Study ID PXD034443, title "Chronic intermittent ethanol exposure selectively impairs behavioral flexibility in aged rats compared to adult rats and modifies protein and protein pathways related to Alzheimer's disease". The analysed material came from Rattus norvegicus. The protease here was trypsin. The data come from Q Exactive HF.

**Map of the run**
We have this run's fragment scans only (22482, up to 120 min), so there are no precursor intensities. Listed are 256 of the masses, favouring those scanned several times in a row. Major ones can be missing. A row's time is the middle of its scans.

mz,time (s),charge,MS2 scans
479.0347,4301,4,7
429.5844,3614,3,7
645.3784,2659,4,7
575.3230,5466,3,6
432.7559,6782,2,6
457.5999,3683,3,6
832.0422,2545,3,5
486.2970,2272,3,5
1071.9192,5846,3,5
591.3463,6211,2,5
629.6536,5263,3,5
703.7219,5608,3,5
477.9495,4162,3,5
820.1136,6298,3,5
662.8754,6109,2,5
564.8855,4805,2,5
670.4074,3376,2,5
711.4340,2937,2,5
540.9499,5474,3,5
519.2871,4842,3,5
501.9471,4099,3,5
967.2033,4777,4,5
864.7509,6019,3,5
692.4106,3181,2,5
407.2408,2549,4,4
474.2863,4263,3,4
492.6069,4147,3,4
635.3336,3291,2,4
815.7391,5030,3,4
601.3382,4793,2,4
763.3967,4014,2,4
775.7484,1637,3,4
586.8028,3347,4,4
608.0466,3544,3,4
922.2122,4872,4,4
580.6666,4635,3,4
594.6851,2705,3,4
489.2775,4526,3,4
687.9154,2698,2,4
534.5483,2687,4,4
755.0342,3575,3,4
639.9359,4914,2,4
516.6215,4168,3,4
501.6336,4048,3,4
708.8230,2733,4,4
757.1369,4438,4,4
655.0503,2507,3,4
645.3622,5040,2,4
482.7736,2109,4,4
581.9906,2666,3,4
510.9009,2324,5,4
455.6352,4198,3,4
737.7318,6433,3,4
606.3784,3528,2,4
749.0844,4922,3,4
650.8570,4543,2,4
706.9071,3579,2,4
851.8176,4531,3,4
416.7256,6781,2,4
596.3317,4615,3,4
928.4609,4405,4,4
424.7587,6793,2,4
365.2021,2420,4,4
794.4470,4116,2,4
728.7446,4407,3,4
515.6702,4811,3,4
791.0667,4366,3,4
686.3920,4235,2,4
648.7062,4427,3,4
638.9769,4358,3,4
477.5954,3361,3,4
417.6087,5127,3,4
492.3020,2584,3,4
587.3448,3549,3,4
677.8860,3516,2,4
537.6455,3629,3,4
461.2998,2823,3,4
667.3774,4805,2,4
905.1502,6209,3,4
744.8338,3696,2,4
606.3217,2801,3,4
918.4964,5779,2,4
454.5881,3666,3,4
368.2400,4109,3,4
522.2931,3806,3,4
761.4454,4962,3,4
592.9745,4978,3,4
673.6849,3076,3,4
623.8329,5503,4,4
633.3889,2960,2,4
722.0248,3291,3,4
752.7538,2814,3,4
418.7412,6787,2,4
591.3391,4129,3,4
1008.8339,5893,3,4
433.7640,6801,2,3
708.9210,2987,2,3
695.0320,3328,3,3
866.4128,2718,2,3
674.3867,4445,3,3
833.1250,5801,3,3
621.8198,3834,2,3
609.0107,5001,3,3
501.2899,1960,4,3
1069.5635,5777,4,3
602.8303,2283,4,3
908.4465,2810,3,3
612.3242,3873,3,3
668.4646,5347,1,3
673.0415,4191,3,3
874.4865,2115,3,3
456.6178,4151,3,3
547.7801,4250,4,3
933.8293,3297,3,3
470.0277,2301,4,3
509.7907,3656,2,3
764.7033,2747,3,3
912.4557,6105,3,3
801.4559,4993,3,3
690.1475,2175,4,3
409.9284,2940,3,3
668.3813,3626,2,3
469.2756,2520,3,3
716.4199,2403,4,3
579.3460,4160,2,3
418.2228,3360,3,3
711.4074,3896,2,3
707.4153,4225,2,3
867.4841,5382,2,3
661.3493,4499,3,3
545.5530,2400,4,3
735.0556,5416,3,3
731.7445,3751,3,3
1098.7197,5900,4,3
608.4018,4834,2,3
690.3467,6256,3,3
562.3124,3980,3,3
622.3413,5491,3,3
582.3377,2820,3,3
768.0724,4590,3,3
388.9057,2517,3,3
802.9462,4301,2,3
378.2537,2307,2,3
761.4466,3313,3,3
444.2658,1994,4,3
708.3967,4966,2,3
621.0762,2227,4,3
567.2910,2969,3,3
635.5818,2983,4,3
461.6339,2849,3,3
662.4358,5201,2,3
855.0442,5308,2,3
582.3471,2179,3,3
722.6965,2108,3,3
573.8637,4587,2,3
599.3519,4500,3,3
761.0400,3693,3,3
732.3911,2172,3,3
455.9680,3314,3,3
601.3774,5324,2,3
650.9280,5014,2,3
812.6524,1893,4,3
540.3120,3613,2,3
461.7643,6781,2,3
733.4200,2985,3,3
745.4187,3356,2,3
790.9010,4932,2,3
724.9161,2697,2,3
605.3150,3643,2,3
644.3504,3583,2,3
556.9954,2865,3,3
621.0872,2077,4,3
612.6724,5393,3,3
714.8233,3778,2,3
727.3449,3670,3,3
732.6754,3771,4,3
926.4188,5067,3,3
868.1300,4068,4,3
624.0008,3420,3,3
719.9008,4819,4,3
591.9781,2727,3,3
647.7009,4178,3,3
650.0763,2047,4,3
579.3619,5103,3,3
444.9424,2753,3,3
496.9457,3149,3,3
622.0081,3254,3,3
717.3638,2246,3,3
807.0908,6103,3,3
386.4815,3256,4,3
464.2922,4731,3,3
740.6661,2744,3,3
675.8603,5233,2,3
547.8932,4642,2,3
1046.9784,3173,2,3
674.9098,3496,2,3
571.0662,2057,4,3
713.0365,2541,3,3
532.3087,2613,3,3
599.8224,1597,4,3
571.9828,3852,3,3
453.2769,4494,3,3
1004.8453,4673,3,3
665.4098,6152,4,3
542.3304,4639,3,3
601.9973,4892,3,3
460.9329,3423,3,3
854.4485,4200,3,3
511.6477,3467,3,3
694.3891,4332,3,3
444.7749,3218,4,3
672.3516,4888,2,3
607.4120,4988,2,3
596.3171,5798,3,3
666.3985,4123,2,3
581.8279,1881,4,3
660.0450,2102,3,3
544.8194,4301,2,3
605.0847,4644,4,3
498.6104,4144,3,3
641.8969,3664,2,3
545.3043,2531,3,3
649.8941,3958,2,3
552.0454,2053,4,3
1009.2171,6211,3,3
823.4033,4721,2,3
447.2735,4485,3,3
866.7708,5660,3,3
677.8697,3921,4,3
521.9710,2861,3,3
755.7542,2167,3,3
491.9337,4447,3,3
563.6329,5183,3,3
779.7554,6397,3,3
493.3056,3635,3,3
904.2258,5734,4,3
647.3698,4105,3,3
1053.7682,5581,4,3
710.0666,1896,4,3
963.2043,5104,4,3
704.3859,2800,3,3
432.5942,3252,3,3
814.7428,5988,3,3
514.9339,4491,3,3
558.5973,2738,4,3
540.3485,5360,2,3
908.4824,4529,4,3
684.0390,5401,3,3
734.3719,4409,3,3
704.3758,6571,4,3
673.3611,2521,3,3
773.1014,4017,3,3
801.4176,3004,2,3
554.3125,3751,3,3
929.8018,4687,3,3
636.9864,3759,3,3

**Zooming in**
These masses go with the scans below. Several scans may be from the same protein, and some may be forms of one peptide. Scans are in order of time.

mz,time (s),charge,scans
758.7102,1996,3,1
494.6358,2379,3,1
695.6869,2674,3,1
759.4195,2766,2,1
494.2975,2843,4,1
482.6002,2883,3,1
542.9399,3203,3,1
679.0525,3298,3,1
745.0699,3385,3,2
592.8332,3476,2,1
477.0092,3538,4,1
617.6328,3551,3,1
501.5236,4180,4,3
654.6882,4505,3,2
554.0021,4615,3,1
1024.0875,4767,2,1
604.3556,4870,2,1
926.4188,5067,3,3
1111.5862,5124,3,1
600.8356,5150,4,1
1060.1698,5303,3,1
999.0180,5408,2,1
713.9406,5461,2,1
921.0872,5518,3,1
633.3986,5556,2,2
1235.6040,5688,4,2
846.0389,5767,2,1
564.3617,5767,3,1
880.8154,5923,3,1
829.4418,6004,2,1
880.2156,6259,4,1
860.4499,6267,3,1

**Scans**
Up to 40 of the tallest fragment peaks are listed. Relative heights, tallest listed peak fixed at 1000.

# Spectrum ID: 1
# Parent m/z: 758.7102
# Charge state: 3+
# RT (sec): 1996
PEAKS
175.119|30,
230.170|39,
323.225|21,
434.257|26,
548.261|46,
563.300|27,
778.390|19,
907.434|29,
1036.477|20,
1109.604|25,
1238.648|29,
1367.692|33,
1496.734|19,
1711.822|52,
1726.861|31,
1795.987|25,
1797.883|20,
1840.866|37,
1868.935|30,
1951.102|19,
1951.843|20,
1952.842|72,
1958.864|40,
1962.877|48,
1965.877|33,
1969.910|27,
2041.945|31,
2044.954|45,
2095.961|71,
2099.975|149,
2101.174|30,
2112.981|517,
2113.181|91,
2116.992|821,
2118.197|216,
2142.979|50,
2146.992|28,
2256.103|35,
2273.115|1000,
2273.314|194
Interpretation: (+304.21)-EESQEEEK(+304.21)EAAAC(+57.02)R
Conf.: near certain
Fragment assignments: y12 = 1711.822; y5 = 548.261; y13 = 1840.866; y9 = 1367.692; b9 = 1726.861; y1 = 175.119; b11 = 1868.935; b5 = 907.434; y8 = 1238.648; b2 = 563.300; b1 = 434.257; y7 = 1109.604; b6 = 1036.477; b4 = 778.390; y10 = 1496.734

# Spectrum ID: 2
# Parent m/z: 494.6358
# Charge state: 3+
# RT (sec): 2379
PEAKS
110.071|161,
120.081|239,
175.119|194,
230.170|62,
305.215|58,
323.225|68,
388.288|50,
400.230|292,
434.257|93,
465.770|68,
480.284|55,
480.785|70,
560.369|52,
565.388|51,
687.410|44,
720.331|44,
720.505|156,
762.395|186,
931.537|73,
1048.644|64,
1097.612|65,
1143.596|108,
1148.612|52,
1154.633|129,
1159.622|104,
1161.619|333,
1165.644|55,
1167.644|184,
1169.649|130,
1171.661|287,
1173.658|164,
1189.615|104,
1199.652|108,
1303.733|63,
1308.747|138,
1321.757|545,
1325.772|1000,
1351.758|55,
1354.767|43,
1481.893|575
Interpretation: (+304.21)-EVNDLK(+304.21)R
Conf.: likely
Close rivals: (+304.21)-EVDNK(+304.21)IR (long shot)
The evidence is split between these peptides.
Fragment assignments under the best match: p = 1481.893; y1 = 175.119; b4 = 762.395; y3 = 720.505; b1 = 434.257; y6 = 1048.644; intact tag = 305.215

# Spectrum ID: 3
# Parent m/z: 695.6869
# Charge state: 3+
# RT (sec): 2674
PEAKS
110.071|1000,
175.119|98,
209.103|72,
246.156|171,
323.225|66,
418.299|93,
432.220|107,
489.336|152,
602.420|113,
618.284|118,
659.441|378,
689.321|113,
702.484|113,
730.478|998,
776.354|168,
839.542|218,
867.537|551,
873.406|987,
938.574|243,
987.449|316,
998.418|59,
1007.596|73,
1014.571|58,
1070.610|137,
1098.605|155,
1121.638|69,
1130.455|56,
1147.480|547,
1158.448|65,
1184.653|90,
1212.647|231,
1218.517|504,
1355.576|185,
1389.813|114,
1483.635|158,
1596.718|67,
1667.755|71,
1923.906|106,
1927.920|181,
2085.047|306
Interpretation: (+304.21)-LAIGAHAC(+57.02)NPSAGEGEAR
Conf.: near certain
Fragment assignments: imm(H) = 110.071; b5 = 730.478; y9 = 873.406; b6 = 867.537; y11 = 1147.480; y12 = 1218.517; b4 = 659.441; y10 = 987.449; p = 2085.047; b7 = 938.574; b9 = 1212.647; a6 = 839.542; y13 = 1355.576; y2 = 246.156; y8 = 776.354; y15 = 1483.635; b8 = 1098.605; b2 = 489.336; a8 = 1070.610; y6 = 618.284; b3 = 602.420; y7 = 689.321; a5 = 702.484; y4 = 432.220; y1 = 175.119; b1 = 418.299; a9 = 1184.653; internal AH = 209.103; y17 = 1667.755; y16 = 1596.718; y11-NH3 = 1130.455

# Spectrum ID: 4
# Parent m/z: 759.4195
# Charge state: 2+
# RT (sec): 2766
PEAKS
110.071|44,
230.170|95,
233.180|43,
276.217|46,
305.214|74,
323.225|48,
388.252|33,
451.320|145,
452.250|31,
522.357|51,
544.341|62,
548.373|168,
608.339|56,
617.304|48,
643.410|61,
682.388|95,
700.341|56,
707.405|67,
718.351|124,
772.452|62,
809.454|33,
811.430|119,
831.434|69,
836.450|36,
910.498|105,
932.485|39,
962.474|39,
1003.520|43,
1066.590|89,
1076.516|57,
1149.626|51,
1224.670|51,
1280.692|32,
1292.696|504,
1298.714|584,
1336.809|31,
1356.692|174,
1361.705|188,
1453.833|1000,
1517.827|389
Interpretation: (+304.21)-M(+15.99)GVVEC(+57.02)AK(+304.21)
Conf.: near certain
Fragment assignments: p = 1517.827; y1 = 451.320; y4 = 811.430; y5 = 910.498; y3 = 682.388; y7 = 1066.590; intact tag = 305.214; b4 = 707.405; b3-CH4SO = 544.341; b5-CH4SO = 772.452; b4-CH4SO = 643.410; b3 = 608.339; y2 = 522.357; b7-CH4SO = 1003.520; b6-CH4SO = 932.485; b5 = 836.450; b1 = 452.250

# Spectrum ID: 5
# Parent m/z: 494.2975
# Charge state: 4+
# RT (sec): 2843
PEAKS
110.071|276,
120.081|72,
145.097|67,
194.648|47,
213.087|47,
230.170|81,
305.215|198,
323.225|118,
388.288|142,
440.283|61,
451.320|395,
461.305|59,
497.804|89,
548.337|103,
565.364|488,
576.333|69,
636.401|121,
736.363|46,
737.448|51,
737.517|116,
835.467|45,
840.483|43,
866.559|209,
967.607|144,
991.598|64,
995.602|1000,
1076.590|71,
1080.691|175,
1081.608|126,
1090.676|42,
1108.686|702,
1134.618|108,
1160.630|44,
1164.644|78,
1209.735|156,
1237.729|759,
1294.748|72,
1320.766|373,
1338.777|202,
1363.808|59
Interpretation: (+304.21)-K(+304.21)EELETANK(+304.21)
Conf.: near certain
Fragment assignments: b3 = 995.602; b5 = 1237.729; b4 = 1108.686; y2 = 565.364; y1 = 451.320; b6-H2O = 1320.766; b2 = 866.559; b6 = 1338.777; intact tag = 305.215; a4 = 1080.691; a5 = 1209.735; a3 = 967.607; y3 = 636.401; b1 = 737.517; y2-NH3 = 548.337; y4 = 737.448; b4-H2O = 1090.676

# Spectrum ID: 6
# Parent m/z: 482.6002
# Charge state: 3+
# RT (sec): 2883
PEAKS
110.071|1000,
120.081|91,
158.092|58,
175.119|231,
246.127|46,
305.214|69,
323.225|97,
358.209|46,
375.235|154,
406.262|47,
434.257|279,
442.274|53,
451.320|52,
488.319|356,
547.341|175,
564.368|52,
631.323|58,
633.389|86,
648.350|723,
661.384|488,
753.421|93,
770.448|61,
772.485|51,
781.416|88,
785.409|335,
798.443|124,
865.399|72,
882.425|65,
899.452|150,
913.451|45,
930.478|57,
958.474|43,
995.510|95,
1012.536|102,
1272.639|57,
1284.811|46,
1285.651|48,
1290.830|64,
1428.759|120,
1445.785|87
Interpretation: (+304.21)-ELNHC(+57.02)LSLR
Conf.: near certain
Fragment assignments: imm(H) = 110.071; y5 = 648.350; b3 = 661.384; y4 = 488.319; y6 = 785.409; b1 = 434.257; y1 = 175.119; b2 = 547.341; y3 = 375.235; y7 = 899.452; b4 = 798.443; y8 = 1012.536; y8-NH3 = 995.510; b4-NH3 = 781.416; p = 1445.785; a3 = 633.389; intact tag = 305.214; y7-NH3 = 882.425; a4 = 770.448; y1-NH3 = 158.092; y5-NH3 = 631.323; a5 = 930.478; a1 = 406.262; y3-NH3 = 358.209; b5 = 958.474

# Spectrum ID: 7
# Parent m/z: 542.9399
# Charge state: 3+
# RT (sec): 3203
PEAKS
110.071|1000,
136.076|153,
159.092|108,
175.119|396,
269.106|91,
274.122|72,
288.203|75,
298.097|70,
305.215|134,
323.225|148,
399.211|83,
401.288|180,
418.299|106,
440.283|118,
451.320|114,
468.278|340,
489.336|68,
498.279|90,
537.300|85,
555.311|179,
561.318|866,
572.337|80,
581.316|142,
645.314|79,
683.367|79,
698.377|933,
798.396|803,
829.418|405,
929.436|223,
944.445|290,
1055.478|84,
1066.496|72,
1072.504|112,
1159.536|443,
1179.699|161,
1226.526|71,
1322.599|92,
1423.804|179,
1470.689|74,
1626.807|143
Interpretation: (+304.21)-YSQDMHC(+57.02)LIR
Conf.: near certain
Fragment assignments: imm(H) = 110.071; y5 = 698.377; y4 = 561.318; b4 = 798.396; y9 = 1159.536; y6 = 829.418; y1 = 175.119; b1 = 468.278; y7 = 944.445; b5 = 929.436; y3 = 401.288; b2 = 555.311; imm(Y) = 136.076; p = 1626.807; intact tag = 305.215; a1 = 440.283; y8 = 1072.504; internal MH = 269.106; b2-H2O = 537.300; y8-NH3 = 1055.478; b3 = 683.367; y2 = 288.203; internal C(+57.02)L = 274.122; b6 = 1066.496; b7 = 1226.526; internal HC(+57.02) = 298.097

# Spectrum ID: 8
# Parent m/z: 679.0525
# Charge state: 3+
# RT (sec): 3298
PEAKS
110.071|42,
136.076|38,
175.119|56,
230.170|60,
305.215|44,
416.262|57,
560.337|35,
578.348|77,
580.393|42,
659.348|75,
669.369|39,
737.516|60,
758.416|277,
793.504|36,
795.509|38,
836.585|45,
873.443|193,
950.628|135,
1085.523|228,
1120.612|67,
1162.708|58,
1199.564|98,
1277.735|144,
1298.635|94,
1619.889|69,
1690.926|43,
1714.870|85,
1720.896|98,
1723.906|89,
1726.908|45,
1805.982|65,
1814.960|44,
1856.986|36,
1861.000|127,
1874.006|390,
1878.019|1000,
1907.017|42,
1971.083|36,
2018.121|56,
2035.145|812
Interpretation: (+304.21)-K(+304.21)VNPDDVGGEALGR
Conf.: near certain
Fragment assignments: p = 2035.145; y8 = 758.416; y11 = 1085.523; y9 = 873.443; b6 = 1277.735; b3 = 950.628; y12 = 1199.564; y13 = 1298.635; y7 = 659.348; b10 = 1619.889; b1 = 737.516; b5 = 1162.708; y4 = 416.262; y1 = 175.119; b2 = 836.585; intact tag = 305.215; b11 = 1690.926

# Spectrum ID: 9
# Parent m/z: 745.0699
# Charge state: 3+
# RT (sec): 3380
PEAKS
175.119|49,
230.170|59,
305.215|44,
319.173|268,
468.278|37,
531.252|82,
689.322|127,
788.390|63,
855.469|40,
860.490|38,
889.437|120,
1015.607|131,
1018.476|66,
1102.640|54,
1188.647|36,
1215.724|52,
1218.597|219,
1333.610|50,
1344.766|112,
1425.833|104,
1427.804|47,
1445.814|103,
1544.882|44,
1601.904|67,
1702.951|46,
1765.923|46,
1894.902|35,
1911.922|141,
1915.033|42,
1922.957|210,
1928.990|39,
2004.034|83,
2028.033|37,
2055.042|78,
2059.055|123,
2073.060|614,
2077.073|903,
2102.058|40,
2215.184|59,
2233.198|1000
Interpretation: (+304.21)-YK(+304.21)N(+0.98)SLETVGTPDSGR
Conf.: near certain
Fragment assignments: p = 2233.198; y3 = 319.173; y12 = 1218.597; b3 = 1015.607; y7 = 689.322; y9 = 889.437; b6 = 1344.766; b7 = 1445.814; y5 = 531.252; b9 = 1601.904; y10 = 1018.476; y8 = 788.390; b4 = 1102.640; b5 = 1215.724; y1 = 175.119; b7-H2O = 1427.804; b10 = 1702.951; y14 = 1765.923; intact tag = 305.215; b8 = 1544.882; b12 = 1915.033; b1 = 468.278

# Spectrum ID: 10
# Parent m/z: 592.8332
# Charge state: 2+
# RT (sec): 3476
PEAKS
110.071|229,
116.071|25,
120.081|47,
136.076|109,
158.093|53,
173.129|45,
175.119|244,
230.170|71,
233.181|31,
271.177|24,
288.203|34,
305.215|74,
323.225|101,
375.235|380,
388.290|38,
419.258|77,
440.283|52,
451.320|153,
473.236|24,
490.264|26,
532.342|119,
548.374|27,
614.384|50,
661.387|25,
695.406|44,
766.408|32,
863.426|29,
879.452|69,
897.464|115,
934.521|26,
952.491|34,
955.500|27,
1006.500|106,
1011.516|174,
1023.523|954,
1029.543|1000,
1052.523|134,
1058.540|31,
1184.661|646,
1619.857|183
Interpretation: (+304.21)-NLYDSIR
Conf.: near certain
Fragment assignments: p = 1184.661; y3 = 375.235; y1 = 175.119; b2 = 532.342; b5 = 897.464; imm(Y) = 136.076; b1 = 419.258; intact tag = 305.215; b5-H2O = 879.452; y1-NH3 = 158.093; b3 = 695.406; y2 = 288.203; y6 = 766.408; y4 = 490.264; y4-NH3 = 473.236; y2-NH3 = 271.177

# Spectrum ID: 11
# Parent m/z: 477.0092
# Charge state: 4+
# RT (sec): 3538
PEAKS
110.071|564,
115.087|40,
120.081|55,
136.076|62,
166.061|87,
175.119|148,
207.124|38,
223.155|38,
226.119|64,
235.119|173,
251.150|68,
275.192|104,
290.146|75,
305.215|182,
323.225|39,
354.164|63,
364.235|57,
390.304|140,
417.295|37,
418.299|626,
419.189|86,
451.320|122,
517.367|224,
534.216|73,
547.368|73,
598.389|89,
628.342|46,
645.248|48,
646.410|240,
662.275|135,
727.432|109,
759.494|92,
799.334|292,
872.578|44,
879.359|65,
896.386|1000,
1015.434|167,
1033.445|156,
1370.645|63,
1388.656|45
Interpretation: (+304.21)-LVELIHPHQDEDR
Conf.: near certain
Fragment assignments: y7 = 896.386; b1 = 418.299; imm(H) = 110.071; y6 = 799.334; b3 = 646.410; b2 = 517.367; intact tag = 305.215; internal HP = 235.119; y8-H2O = 1015.434; y8 = 1033.445; y1 = 175.119; a1 = 390.304; y5 = 662.275; b4 = 759.494; y3 = 419.189; y2 = 290.146; y4 = 534.216; internal IH = 251.150; y7-NH3 = 879.359; y11-H2O = 1370.645; internal LIH = 364.235; y5-NH3 = 645.248; y11 = 1388.656; b5 = 872.578; internal IH-CO = 223.155; internal HP-CO = 207.124

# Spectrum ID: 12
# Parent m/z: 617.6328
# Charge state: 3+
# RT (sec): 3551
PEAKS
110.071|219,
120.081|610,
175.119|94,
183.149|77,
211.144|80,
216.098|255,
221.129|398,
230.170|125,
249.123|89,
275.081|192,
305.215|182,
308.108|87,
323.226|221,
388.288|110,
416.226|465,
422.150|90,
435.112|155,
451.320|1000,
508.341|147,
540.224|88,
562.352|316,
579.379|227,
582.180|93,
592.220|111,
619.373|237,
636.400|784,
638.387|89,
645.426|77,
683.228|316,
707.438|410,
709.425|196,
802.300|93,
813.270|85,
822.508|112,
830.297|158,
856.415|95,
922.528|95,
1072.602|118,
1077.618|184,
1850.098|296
Interpretation: TFC(+57.02)NC(+57.02)FVSQAGQK(+304.21)
Conf.: near certain
Fragment assignments: y1 = 451.320; y3 = 636.400; imm(F) = 120.081; y4 = 707.438; a2 = 221.129; b5 = 683.228; y2-NH3 = 562.352; internal SQ = 216.098; y3-NH3 = 619.373; y2 = 579.379; internal C(+57.02)N = 275.081; intact tag = 305.215; b6 = 830.297; internal C(+57.02)NC(+57.02) = 435.112; y6 = 922.528; a6 = 802.300; internal FC(+57.02)NC(+57.02) = 582.180; internal FC(+57.02)N = 422.150; b2 = 249.123; internal FC(+57.02) = 308.108; b6-NH3 = 813.270

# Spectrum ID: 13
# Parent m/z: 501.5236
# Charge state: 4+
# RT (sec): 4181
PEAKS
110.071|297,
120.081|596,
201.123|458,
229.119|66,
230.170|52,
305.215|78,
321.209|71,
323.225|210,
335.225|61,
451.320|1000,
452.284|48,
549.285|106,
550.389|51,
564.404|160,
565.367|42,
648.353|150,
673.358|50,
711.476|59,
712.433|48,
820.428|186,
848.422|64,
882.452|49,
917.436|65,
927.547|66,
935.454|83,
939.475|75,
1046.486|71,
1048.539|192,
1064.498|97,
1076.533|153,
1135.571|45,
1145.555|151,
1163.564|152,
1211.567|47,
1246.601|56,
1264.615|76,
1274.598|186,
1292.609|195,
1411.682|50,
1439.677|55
Interpretation: (+304.21)-DLFSDGHSEFLK(+304.21)
Conf.: near certain
Fragment assignments: y1 = 451.320; imm(F) = 120.081; imm(H) = 110.071; b9 = 1292.609; a7 = 1048.539; b9-H2O = 1274.598; y2 = 564.404; b7 = 1076.533; b8 = 1163.564; b8-H2O = 1145.555; intact tag = 305.215; a9 = 1264.615; b6 = 939.475; y5 = 927.547; y3 = 711.476; b10 = 1439.677; a10 = 1411.682; b5 = 882.452; a8 = 1135.571

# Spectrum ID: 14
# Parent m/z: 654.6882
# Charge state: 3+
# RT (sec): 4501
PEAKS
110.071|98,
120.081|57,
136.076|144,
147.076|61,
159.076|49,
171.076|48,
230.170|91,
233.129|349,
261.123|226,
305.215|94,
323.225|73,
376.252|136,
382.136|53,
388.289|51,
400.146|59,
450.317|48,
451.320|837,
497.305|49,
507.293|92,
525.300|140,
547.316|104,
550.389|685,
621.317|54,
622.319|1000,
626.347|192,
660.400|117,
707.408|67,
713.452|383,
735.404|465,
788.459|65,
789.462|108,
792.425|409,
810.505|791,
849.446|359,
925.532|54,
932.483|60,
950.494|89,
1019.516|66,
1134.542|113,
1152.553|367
Interpretation: (+304.21)-AMDIGGTSDPYVK(+304.21)
Conf.: near certain
Fragment assignments: b3 = 622.319; y1 = 451.320; y4 = 810.505; y2 = 550.389; b4 = 735.404; b5 = 792.425; y3 = 713.452; b9 = 1152.553; b6 = 849.446; internal PY-CO = 233.129; internal PY = 261.123; imm(Y) = 136.076; b1 = 376.252; b9-H2O = 1134.542; intact tag = 305.215; b2 = 507.293; b7 = 950.494; a4 = 707.408; b8-H2O = 1019.516; b7-H2O = 932.483; y5 = 925.532; internal GT = 159.076

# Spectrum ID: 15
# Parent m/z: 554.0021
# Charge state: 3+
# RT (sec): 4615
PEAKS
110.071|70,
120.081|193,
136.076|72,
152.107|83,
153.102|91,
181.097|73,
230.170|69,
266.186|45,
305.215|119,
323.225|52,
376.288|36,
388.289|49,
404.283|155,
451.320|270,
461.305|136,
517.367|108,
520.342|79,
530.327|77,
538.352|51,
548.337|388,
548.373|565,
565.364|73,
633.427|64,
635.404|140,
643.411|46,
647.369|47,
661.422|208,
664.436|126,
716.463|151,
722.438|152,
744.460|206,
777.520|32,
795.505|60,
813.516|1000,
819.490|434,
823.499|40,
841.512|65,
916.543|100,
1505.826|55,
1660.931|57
Interpretation: no peptide assigned

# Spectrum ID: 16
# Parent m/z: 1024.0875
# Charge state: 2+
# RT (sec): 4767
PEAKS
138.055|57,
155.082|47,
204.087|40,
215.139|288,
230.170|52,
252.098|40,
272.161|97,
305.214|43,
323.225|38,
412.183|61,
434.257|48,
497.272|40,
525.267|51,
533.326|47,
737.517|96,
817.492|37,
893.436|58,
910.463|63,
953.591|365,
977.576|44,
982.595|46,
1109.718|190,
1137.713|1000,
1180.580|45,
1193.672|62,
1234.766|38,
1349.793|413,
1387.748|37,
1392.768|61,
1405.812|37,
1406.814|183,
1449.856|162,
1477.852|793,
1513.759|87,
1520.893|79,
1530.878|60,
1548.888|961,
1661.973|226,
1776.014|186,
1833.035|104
Interpretation: (+304.21)-K(+304.21)TDALPDGAALNGPV
Conf.: near certain
Fragment assignments: b5 = 1137.713; b10 = 1548.888; b9 = 1477.852; b7 = 1349.793; b3 = 953.591; y2 = 215.139; b11 = 1661.973; a5 = 1109.718; b12 = 1776.014; b8 = 1406.814; a9 = 1449.856; b13 = 1833.035; y3 = 272.161; b1 = 737.517; a10 = 1520.893; y10 = 910.463; internal PDGAA = 412.183; b10-H2O = 1530.878; y10-NH3 = 893.436; internal PDGAAL = 525.267; internal GP = 155.082; intact tag = 305.214; b6 = 1234.766

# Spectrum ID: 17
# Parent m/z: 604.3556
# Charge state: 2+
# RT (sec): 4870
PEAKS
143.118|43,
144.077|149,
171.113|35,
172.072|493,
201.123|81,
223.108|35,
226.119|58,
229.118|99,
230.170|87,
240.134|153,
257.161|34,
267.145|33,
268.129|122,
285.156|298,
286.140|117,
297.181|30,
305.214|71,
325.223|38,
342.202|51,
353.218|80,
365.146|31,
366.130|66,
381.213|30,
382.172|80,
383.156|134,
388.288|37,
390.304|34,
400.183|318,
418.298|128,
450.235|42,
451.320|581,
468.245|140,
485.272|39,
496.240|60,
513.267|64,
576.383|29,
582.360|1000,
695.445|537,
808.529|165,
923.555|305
Interpretation: NGIDLLMK(+304.21)
Conf.: near certain
Fragment assignments: y2 = 582.360; y1 = 451.320; y3 = 695.445; b2 = 172.072; b4 = 400.183; y5 = 923.555; b3 = 285.156; y4 = 808.529; a2 = 144.077; b4-NH3 = 383.156; b3-NH3 = 268.129; internal GID = 286.140; internal ID = 229.118; internal ID-CO = 201.123; b4-H2O = 382.172; intact tag = 305.214; b5 = 513.267; b5-NH3 = 496.240; internal IDL = 342.202; internal GI-CO = 143.118; a5 = 485.272; internal GI = 171.113; a3 = 257.161; b3-H2O = 267.145

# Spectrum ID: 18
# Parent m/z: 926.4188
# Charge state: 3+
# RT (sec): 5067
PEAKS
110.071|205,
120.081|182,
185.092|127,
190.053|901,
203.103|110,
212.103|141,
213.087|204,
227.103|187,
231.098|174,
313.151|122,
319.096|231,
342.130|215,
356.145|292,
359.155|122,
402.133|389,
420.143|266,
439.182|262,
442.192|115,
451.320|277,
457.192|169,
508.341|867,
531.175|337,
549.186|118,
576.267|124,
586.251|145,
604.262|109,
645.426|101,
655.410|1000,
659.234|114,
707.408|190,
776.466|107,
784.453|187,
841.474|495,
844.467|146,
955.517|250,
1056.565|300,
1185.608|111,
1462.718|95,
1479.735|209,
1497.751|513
Interpretation: (+42.01)-M(+15.99)ETEQPEETFPNTETNGEFGK(+304.21)
Conf.: near certain
Fragment assignments: y3 = 655.410; b1 = 190.053; y2 = 508.341; y11 = 1497.751; y5 = 841.474; b3-H2O = 402.133; b4-H2O = 531.175; y7 = 1056.565; b3-CH4SO = 356.145; y1 = 451.320; b3 = 420.143; y6 = 955.517; b2 = 319.096; y11-H2O = 1479.735; internal ET-H2O = 213.087; internal PE = 227.103; y4 = 784.453; imm(F) = 120.081; internal ET = 231.098; internal PEET = 457.192; internal PN = 212.103; internal PNT = 313.151; internal TEQ = 359.155; b4 = 549.186; internal PNTE = 442.192; b5-H2O = 659.234; y8 = 1185.608; internal ET-CO = 203.103; internal PEETF = 604.262

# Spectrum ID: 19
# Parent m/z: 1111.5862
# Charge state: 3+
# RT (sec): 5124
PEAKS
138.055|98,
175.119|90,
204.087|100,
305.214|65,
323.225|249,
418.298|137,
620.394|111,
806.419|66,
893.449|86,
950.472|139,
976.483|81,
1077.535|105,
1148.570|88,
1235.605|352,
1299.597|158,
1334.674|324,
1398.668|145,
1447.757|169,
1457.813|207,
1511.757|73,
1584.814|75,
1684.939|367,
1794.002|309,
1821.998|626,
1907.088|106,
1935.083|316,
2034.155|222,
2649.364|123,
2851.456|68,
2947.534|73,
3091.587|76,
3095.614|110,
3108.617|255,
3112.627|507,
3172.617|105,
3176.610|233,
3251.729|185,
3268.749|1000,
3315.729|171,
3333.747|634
Interpretation: none found

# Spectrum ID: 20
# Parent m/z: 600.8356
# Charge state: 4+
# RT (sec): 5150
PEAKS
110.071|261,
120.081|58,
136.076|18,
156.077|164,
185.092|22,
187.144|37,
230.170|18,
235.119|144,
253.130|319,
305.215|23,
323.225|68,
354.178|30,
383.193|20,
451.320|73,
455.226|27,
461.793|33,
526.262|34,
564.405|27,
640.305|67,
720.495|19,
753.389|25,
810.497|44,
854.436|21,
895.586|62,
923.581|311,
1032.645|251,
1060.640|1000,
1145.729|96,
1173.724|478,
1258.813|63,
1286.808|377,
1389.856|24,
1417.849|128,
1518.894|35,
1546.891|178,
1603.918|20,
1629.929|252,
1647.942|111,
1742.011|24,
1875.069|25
Interpretation: unassigned

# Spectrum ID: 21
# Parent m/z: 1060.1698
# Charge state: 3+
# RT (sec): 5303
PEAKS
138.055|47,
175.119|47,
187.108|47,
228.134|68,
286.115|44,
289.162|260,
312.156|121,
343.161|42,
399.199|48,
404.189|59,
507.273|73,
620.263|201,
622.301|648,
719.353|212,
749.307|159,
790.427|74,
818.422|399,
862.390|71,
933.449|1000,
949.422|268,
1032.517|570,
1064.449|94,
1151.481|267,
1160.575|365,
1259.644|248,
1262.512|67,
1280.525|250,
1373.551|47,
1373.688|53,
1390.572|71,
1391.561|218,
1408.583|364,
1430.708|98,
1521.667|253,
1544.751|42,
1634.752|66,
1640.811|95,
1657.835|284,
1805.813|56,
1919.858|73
Interpretation: (+304.21)-SDDPVDVQVNGNLIQESDSLESEDNR
Conf.: near certain
Fragment assignments: b6 = 933.449; b3 = 622.301; b7 = 1032.517; b5 = 818.422; b8 = 1160.575; y12 = 1408.583; b13 = 1657.835; y8 = 949.422; y10 = 1151.481; y2 = 289.162; y13 = 1521.667; y11 = 1280.525; b9 = 1259.644; y12-NH3 = 1391.561; b4 = 719.353; y5 = 620.263; y6 = 749.307; internal DPV = 312.156; b11 = 1430.708; b13-NH3 = 1640.811; y9 = 1064.449; a5 = 790.427; y17 = 1919.858; b2 = 507.273; y12-H2O = 1390.572; y7 = 862.390; internal VQ = 228.134; y11-H2O = 1262.512; y14 = 1634.752; y3 = 404.189; y16 = 1805.813; b10 = 1373.688; internal QVNG = 399.199; y1 = 175.119; internal NGN = 286.115; b12 = 1544.751; internal DVQ = 343.161

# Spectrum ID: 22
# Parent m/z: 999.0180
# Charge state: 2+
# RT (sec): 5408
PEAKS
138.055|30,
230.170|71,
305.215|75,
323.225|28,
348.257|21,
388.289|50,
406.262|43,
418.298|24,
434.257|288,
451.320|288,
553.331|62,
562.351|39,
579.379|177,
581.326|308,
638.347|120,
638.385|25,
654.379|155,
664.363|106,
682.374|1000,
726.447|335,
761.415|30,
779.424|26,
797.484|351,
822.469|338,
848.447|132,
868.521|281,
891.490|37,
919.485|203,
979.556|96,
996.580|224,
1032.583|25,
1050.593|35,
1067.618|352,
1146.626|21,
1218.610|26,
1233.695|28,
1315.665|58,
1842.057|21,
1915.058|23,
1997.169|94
Interpretation: (+304.21)-EFTPC(+47.98)AQAAFQK(+304.21)
Conf.: very likely
Fragment assignments: b3 = 682.374; y7 = 1067.618; y4 = 797.484; y3 = 726.447; b2 = 581.326; b1 = 434.257; y1 = 451.320; y5 = 868.521; y6 = 996.580; y2 = 579.379; a3 = 654.379; b3-H2O = 664.363; y6-NH3 = 979.556; intact tag = 305.215; a2 = 553.331; y9 = 1315.665; a1 = 406.262; y2-NH3 = 562.351; y7-NH3 = 1050.593; b4-H2O = 761.415; b4 = 779.424; y8 = 1218.610

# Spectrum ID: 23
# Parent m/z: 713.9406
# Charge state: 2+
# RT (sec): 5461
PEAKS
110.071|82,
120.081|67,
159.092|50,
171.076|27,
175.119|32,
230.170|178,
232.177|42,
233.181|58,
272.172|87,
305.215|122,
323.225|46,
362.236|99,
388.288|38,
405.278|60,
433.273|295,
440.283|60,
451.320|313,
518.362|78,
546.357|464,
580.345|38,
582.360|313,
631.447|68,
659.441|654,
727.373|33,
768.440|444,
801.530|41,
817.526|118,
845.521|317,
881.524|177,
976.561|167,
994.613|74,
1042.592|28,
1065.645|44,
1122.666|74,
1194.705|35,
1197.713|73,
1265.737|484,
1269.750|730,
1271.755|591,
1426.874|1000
Interpretation: (+304.21)-GALLWMK(+304.21)
Conf.: near certain
Fragment assignments: p = 1426.874; b4 = 659.441; b3 = 546.357; y3 = 768.440; b5 = 845.521; y2 = 582.360; y1 = 451.320; b2 = 433.273; y4 = 881.524; b6 = 976.561; intact tag = 305.215; a5 = 817.526; b1 = 362.236; a3 = 518.362; y5 = 994.613; a4 = 631.447; a2 = 405.278; imm(W) = 159.092; y6 = 1065.645

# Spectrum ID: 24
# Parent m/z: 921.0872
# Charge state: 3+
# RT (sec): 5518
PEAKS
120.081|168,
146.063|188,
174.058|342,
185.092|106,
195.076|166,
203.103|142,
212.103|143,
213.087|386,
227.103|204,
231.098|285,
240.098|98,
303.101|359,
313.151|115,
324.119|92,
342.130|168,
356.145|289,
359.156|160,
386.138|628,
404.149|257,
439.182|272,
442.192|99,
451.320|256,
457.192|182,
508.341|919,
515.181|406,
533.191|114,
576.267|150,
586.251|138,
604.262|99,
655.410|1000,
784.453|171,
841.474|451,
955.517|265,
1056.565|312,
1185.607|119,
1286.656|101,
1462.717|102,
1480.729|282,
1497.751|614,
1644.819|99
Compared with scan 18, this peptide measures about 15.99 Da lighter. The peaks in common include that scan's y2, y3, y4, y5, y6, y7, y8 and y11. Moved by the same mass: that scan's b1 to 174.058, b2 to 303.101, b3 to 404.149, b4 to 533.191.
Interpretation: (+42.01)-METEQPEETFPNTETNGEFGK(+304.21)
Conf.: near certain
Fragment assignments: y3 = 655.410; y2 = 508.341; b3-H2O = 386.138; y11 = 1497.751; y5 = 841.474; b4-H2O = 515.181; internal ET-H2O = 213.087; b2 = 303.101; b1 = 174.058; y7 = 1056.565; internal PEE = 356.145; internal ET = 231.098; y11-NH3 = 1480.729; y6 = 955.517; b3 = 404.149; y1 = 451.320; internal PE = 227.103; a1 = 146.063; internal PEET = 457.192; y4 = 784.453; imm(F) = 120.081; internal TEQ = 359.156; internal PN = 212.103; internal ET-CO = 203.103; y8 = 1185.607; internal PNT = 313.151; b4 = 533.191; y9 = 1286.656; internal PNTE = 442.192; y12 = 1644.819; internal PEETF = 604.262

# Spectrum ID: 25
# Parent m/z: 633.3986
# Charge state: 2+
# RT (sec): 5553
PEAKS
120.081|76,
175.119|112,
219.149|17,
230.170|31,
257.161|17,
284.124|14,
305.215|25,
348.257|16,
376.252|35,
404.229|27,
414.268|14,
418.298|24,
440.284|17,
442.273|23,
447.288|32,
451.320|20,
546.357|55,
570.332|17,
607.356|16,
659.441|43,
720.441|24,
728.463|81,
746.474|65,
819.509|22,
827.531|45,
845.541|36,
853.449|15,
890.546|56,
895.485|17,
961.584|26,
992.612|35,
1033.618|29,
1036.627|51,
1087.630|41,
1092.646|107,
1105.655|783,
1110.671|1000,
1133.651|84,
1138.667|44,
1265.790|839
Interpretation: (+304.21)-AAVLSVFVR
Conf.: near certain
Fragment assignments: p = 1265.790; y1 = 175.119; b5-H2O = 728.463; imm(F) = 120.081; b5 = 746.474; y8 = 890.546; b3 = 546.357; b6-H2O = 827.531; b4 = 659.441; b6 = 845.541; b1 = 376.252; b7 = 992.612; b2 = 447.288; y3-NH3 = 404.229; intact tag = 305.215; y6 = 720.441; y7 = 819.509; y2-NH3 = 257.161; a1 = 348.257; y5 = 607.356

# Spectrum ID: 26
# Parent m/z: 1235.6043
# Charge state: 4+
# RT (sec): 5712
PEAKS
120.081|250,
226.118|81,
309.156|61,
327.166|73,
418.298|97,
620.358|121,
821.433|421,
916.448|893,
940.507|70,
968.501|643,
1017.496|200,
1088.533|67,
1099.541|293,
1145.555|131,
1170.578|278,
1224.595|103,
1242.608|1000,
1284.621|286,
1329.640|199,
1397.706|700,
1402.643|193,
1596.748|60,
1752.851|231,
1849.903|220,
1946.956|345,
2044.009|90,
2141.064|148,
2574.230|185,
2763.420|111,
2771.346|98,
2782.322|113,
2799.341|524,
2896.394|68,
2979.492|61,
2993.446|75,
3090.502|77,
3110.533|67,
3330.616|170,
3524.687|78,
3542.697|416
Interpretation: unidentified

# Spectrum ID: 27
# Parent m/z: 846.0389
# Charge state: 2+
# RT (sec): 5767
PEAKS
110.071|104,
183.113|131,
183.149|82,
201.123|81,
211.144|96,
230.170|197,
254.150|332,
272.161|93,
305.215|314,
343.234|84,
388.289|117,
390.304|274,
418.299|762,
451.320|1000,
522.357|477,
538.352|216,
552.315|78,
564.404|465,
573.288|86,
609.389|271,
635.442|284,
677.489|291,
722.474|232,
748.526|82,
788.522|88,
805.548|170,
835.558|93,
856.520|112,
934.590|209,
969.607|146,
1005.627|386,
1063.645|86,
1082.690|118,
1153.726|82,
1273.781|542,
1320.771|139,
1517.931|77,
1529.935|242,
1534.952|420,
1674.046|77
Interpretation: (+304.21)-LPLNNLLASK(+304.21)
Conf.: near certain
Fragment assignments: y1 = 451.320; b1 = 418.299; y9 = 1273.781; internal LAS-H2O = 254.150; intact tag = 305.215; a1 = 390.304; y3 = 609.389; y4 = 722.474; y2 = 538.352; b6 = 969.607; b7 = 1082.690; b5 = 856.520; internal PL = 211.144; internal LAS = 272.161; y5 = 835.558; y7 = 1063.645; b8 = 1153.726; internal PL-CO = 183.149; internal PLNNL = 552.315

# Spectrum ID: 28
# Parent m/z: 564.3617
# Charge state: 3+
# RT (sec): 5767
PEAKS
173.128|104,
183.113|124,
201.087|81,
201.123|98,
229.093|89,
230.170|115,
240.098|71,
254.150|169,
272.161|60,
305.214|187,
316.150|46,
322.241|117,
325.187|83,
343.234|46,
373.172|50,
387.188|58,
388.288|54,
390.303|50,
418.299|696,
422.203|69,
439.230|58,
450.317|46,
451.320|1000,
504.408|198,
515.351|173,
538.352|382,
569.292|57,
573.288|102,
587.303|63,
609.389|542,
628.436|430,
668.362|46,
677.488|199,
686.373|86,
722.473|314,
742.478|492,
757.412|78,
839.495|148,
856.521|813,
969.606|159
The same neutral mass as scan 27, at another charge and at about the same time. The peaks in common include scan 27's b1, b5, b6, y1, y2, y3 and y4.
Interpretation: (+304.21)-LPLNNLLASK(+304.21)
Conf.: near certain
Fragment assignments: y1 = 451.320; b5 = 856.521; b1 = 418.299; y3 = 609.389; b4 = 742.478; b3 = 628.436; y2 = 538.352; y4 = 722.473; intact tag = 305.214; b2 = 515.351; internal LAS-H2O = 254.150; b6 = 969.606; b5-NH3 = 839.495; internal NN = 229.093; internal PLN = 325.187; internal LAS = 272.161; internal PLNN = 439.230; a1 = 390.303

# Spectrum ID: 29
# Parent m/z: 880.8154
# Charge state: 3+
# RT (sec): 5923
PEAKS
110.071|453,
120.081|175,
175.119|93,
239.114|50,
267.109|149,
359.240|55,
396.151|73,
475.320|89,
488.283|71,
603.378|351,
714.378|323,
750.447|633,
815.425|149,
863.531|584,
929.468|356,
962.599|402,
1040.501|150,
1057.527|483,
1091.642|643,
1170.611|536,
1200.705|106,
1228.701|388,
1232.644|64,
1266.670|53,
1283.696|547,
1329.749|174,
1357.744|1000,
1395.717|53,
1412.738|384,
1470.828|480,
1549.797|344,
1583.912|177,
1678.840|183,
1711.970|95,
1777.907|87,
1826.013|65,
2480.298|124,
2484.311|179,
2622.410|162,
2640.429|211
Interpretation: (+304.21)-GIQFLVEHELLQNTPEEIAR
Conf.: near certain
Fragment assignments: b9 = 1357.744; b7 = 1091.642; b4 = 750.447; b5 = 863.531; y11 = 1283.696; y10 = 1170.611; y9 = 1057.527; b10 = 1470.828; imm(H) = 110.071; b6 = 962.599; b8 = 1228.701; y12 = 1412.738; y8 = 929.468; b3 = 603.378; y13 = 1549.797; y6 = 714.378; p = 2640.429; y14 = 1678.840; b11 = 1583.912; imm(F) = 120.081; a9 = 1329.749; y9-NH3 = 1040.501; y7 = 815.425; internal EH = 267.109; a8 = 1200.705; b12 = 1711.970; y1 = 175.119; b2 = 475.320; y15 = 1777.907; internal EHE = 396.151; y4 = 488.283; b13 = 1826.013; y3 = 359.240; y11-NH3 = 1266.670; y12-NH3 = 1395.717; internal EH-CO = 239.114

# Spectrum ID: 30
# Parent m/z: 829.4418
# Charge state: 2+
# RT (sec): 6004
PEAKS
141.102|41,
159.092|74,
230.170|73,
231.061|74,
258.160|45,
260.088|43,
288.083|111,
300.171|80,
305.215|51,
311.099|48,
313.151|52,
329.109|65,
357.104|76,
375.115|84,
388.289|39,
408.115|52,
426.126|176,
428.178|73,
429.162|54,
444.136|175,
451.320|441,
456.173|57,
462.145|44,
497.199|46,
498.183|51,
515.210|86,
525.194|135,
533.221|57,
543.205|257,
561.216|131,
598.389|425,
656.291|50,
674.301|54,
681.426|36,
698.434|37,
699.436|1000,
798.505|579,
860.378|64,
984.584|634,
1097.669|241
Interpretation: DDGSSVIWVTFK(+304.21)
Conf.: near certain
Fragment assignments: y3 = 699.436; y5 = 984.584; y4 = 798.505; y1 = 451.320; y2 = 598.389; b6-H2O = 543.205; y6 = 1097.669; b5-H2O = 444.136; b6 = 561.216; b3 = 288.083; b4 = 375.115; internal IW = 300.171; b4-H2O = 357.104; b2 = 231.061; imm(W) = 159.092; b8 = 860.378; a6 = 533.221; b7 = 674.301; intact tag = 305.215; b7-H2O = 656.291; b5 = 462.145; a3 = 260.088; y3-H2O = 681.426

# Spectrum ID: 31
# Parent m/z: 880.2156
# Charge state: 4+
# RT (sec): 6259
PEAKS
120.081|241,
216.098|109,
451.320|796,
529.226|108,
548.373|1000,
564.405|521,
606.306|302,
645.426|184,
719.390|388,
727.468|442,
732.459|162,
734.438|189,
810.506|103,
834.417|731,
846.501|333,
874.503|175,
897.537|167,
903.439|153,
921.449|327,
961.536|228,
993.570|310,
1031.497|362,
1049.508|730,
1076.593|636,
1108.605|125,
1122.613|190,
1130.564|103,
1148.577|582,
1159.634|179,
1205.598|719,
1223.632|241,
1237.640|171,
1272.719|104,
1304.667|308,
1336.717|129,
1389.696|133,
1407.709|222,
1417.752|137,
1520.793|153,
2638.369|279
Interpretation: (+304.21)-LNLSNFEDSTLSTATTLESIPSSAGEPK(+304.21)
Conf.: very likely
Fragment assignments: y2 = 548.373; y1 = 451.320; y8 = 1076.593; b5 = 846.501; b6 = 993.570; imm(F) = 120.081; y7-H2O = 961.536; b10-H2O = 1407.709; b7 = 1122.613; y4 = 734.438; b3 = 645.426; y6-H2O = 874.503; b8 = 1237.640; b4 = 732.459; b11-H2O = 1520.793; internal SAG = 216.098; internal PSSAGE = 529.226

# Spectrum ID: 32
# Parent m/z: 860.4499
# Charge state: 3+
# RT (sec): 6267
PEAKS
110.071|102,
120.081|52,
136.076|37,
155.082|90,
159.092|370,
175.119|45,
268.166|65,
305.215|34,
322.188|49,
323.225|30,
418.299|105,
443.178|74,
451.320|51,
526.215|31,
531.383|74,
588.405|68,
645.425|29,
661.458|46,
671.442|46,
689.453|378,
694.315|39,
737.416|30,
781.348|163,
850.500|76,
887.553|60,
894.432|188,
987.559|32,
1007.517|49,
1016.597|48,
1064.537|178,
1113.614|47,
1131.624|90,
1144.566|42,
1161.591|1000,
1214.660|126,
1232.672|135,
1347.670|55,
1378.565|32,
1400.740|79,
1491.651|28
Interpretation: (+304.21)-ILGTPTEDTWPGILSNEEFR
Conf.: near certain
Fragment assignments: y10 = 1161.591; b4 = 689.453; imm(W) = 159.092; y7 = 894.432; y9 = 1064.537; y6 = 781.348; b9 = 1232.672; b9-H2O = 1214.660; b1 = 418.299; internal PG = 155.082; b8 = 1131.624; b10-H2O = 1400.740; b2 = 531.383; internal PTED = 443.178; b3 = 588.405; internal PGI = 268.166; b6 = 887.553; y11 = 1347.670; imm(F) = 120.081; y8 = 1007.517; y2 = 322.188; b7 = 1016.597; b8-H2O = 1113.614; a4 = 661.458; b4-H2O = 671.442; y1 = 175.119; y10-NH3 = 1144.566; y5 = 694.315; intact tag = 305.215

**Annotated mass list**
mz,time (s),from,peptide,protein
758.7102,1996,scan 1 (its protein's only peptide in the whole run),(+304.21)-EESQEEEK(+304.21)EAAAC(+57.02)R,Ano10 (rests on one peptide)
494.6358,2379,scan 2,(+304.21)-EVNDLK(+304.21)R (uncertain),"Top2b, if the peptide is right"
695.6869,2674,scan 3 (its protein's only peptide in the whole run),(+304.21)-LAIGAHAC(+57.02)NPSAGEGEAR,Ten1 (rests on one peptide)
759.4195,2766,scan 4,(+304.21)-M(+15.99)GVVEC(+57.02)AK(+304.21),Pa2g4
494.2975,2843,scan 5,(+304.21)-K(+304.21)EELETANK(+304.21),Top2b
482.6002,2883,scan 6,(+304.21)-ELNHC(+57.02)LSLR,Eprs1
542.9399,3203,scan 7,(+304.21)-YSQDMHC(+57.02)LIR,a variant or close relative of Aak1
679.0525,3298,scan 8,(+304.21)-K(+304.21)VNPDDVGGEALGR,Hbb (or a close relative)
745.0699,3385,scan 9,(+304.21)-YK(+304.21)N(+0.98)SLETVGTPDSGR,Syt7 (or a close relative)
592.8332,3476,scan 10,(+304.21)-NLYDSIR,Cyth2
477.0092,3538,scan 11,(+304.21)-LVELIHPHQDEDR,Ppp6r2
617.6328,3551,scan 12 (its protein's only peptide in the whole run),TFC(+57.02)NC(+57.02)FVSQAGQK(+304.21),Plaa (rests on one peptide)
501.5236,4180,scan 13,(+304.21)-DLFSDGHSEFLK(+304.21),Pdia3
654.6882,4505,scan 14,(+304.21)-AMDIGGTSDPYVK(+304.21),Syt7 (or a close relative)
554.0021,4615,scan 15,unknown,-
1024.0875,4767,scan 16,(+304.21)-K(+304.21)TDALPDGAALNGPV,Ppp6r2
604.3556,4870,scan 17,NGIDLLMK(+304.21),Arpc5l
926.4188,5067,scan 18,(+42.01)-M(+15.99)ETEQPEETFPNTETNGEFGK(+304.21),Hnrnpk
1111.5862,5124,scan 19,unknown,-
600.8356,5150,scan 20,unknown,-
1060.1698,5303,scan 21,(+304.21)-SDDPVDVQVNGNLIQESDSLESEDNR,Slc30a1
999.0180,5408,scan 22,(+304.21)-EFTPC(+47.98)AQAAFQK(+304.21),Hbb (or a close relative)
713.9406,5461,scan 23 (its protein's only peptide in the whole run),(+304.21)-GALLWMK(+304.21),Ica1 (or a close relative) (rests on one peptide)
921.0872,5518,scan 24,(+42.01)-METEQPEETFPNTETNGEFGK(+304.21),Hnrnpk
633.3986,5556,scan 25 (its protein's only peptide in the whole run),(+304.21)-AAVLSVFVR,Atrn (rests on one peptide)
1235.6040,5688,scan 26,unknown,-
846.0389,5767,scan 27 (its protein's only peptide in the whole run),(+304.21)-LPLNNLLASK(+304.21),Gabra3 (or a close relative) (rests on one peptide)
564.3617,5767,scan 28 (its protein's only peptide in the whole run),(+304.21)-LPLNNLLASK(+304.21),Gabra3 (or a close relative) (rests on one peptide)
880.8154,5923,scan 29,(+304.21)-GIQFLVEHELLQNTPEEIAR,Cyth2
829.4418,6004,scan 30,DDGSSVIWVTFK(+304.21),Cotl1
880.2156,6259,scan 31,(+304.21)-LNLSNFEDSTLSTATTLESIPSSAGEPK(+304.21),Syt7 (or a close relative)
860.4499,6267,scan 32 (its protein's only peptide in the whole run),(+304.21)-ILGTPTEDTWPGILSNEEFR,Usp11 (rests on one peptide)

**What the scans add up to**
- Scans 8 and 22: 2 peptides of Hemoglobin subunit beta-1 (Hbb, P02091). These scans cover residues 18-31 and 122-133 of its 147 residues. 1 of the peptides could also come from a close relative.
- Scans 9, 14 and 31: 3 peptides of Isoform 2 of Synaptotagmin-7 (Syt7, Q62747-2). These scans cover residues 49-63, 188-215 and 579-591 of its 687 residues. Each could also come from a close relative.
- Scans 10 and 29: 2 peptides of Cytohesin-2 (Cyth2, P63035). These scans cover residues 79-98 and 233-239 of its 400 residues.
- Scans 11 and 16: 2 peptides of Protein phosphatase 6, regulatory subunit 2 (Ppp6r2, A0A0G2JV49). These scans cover residues 195-207 and 935-949 of its 949 residues.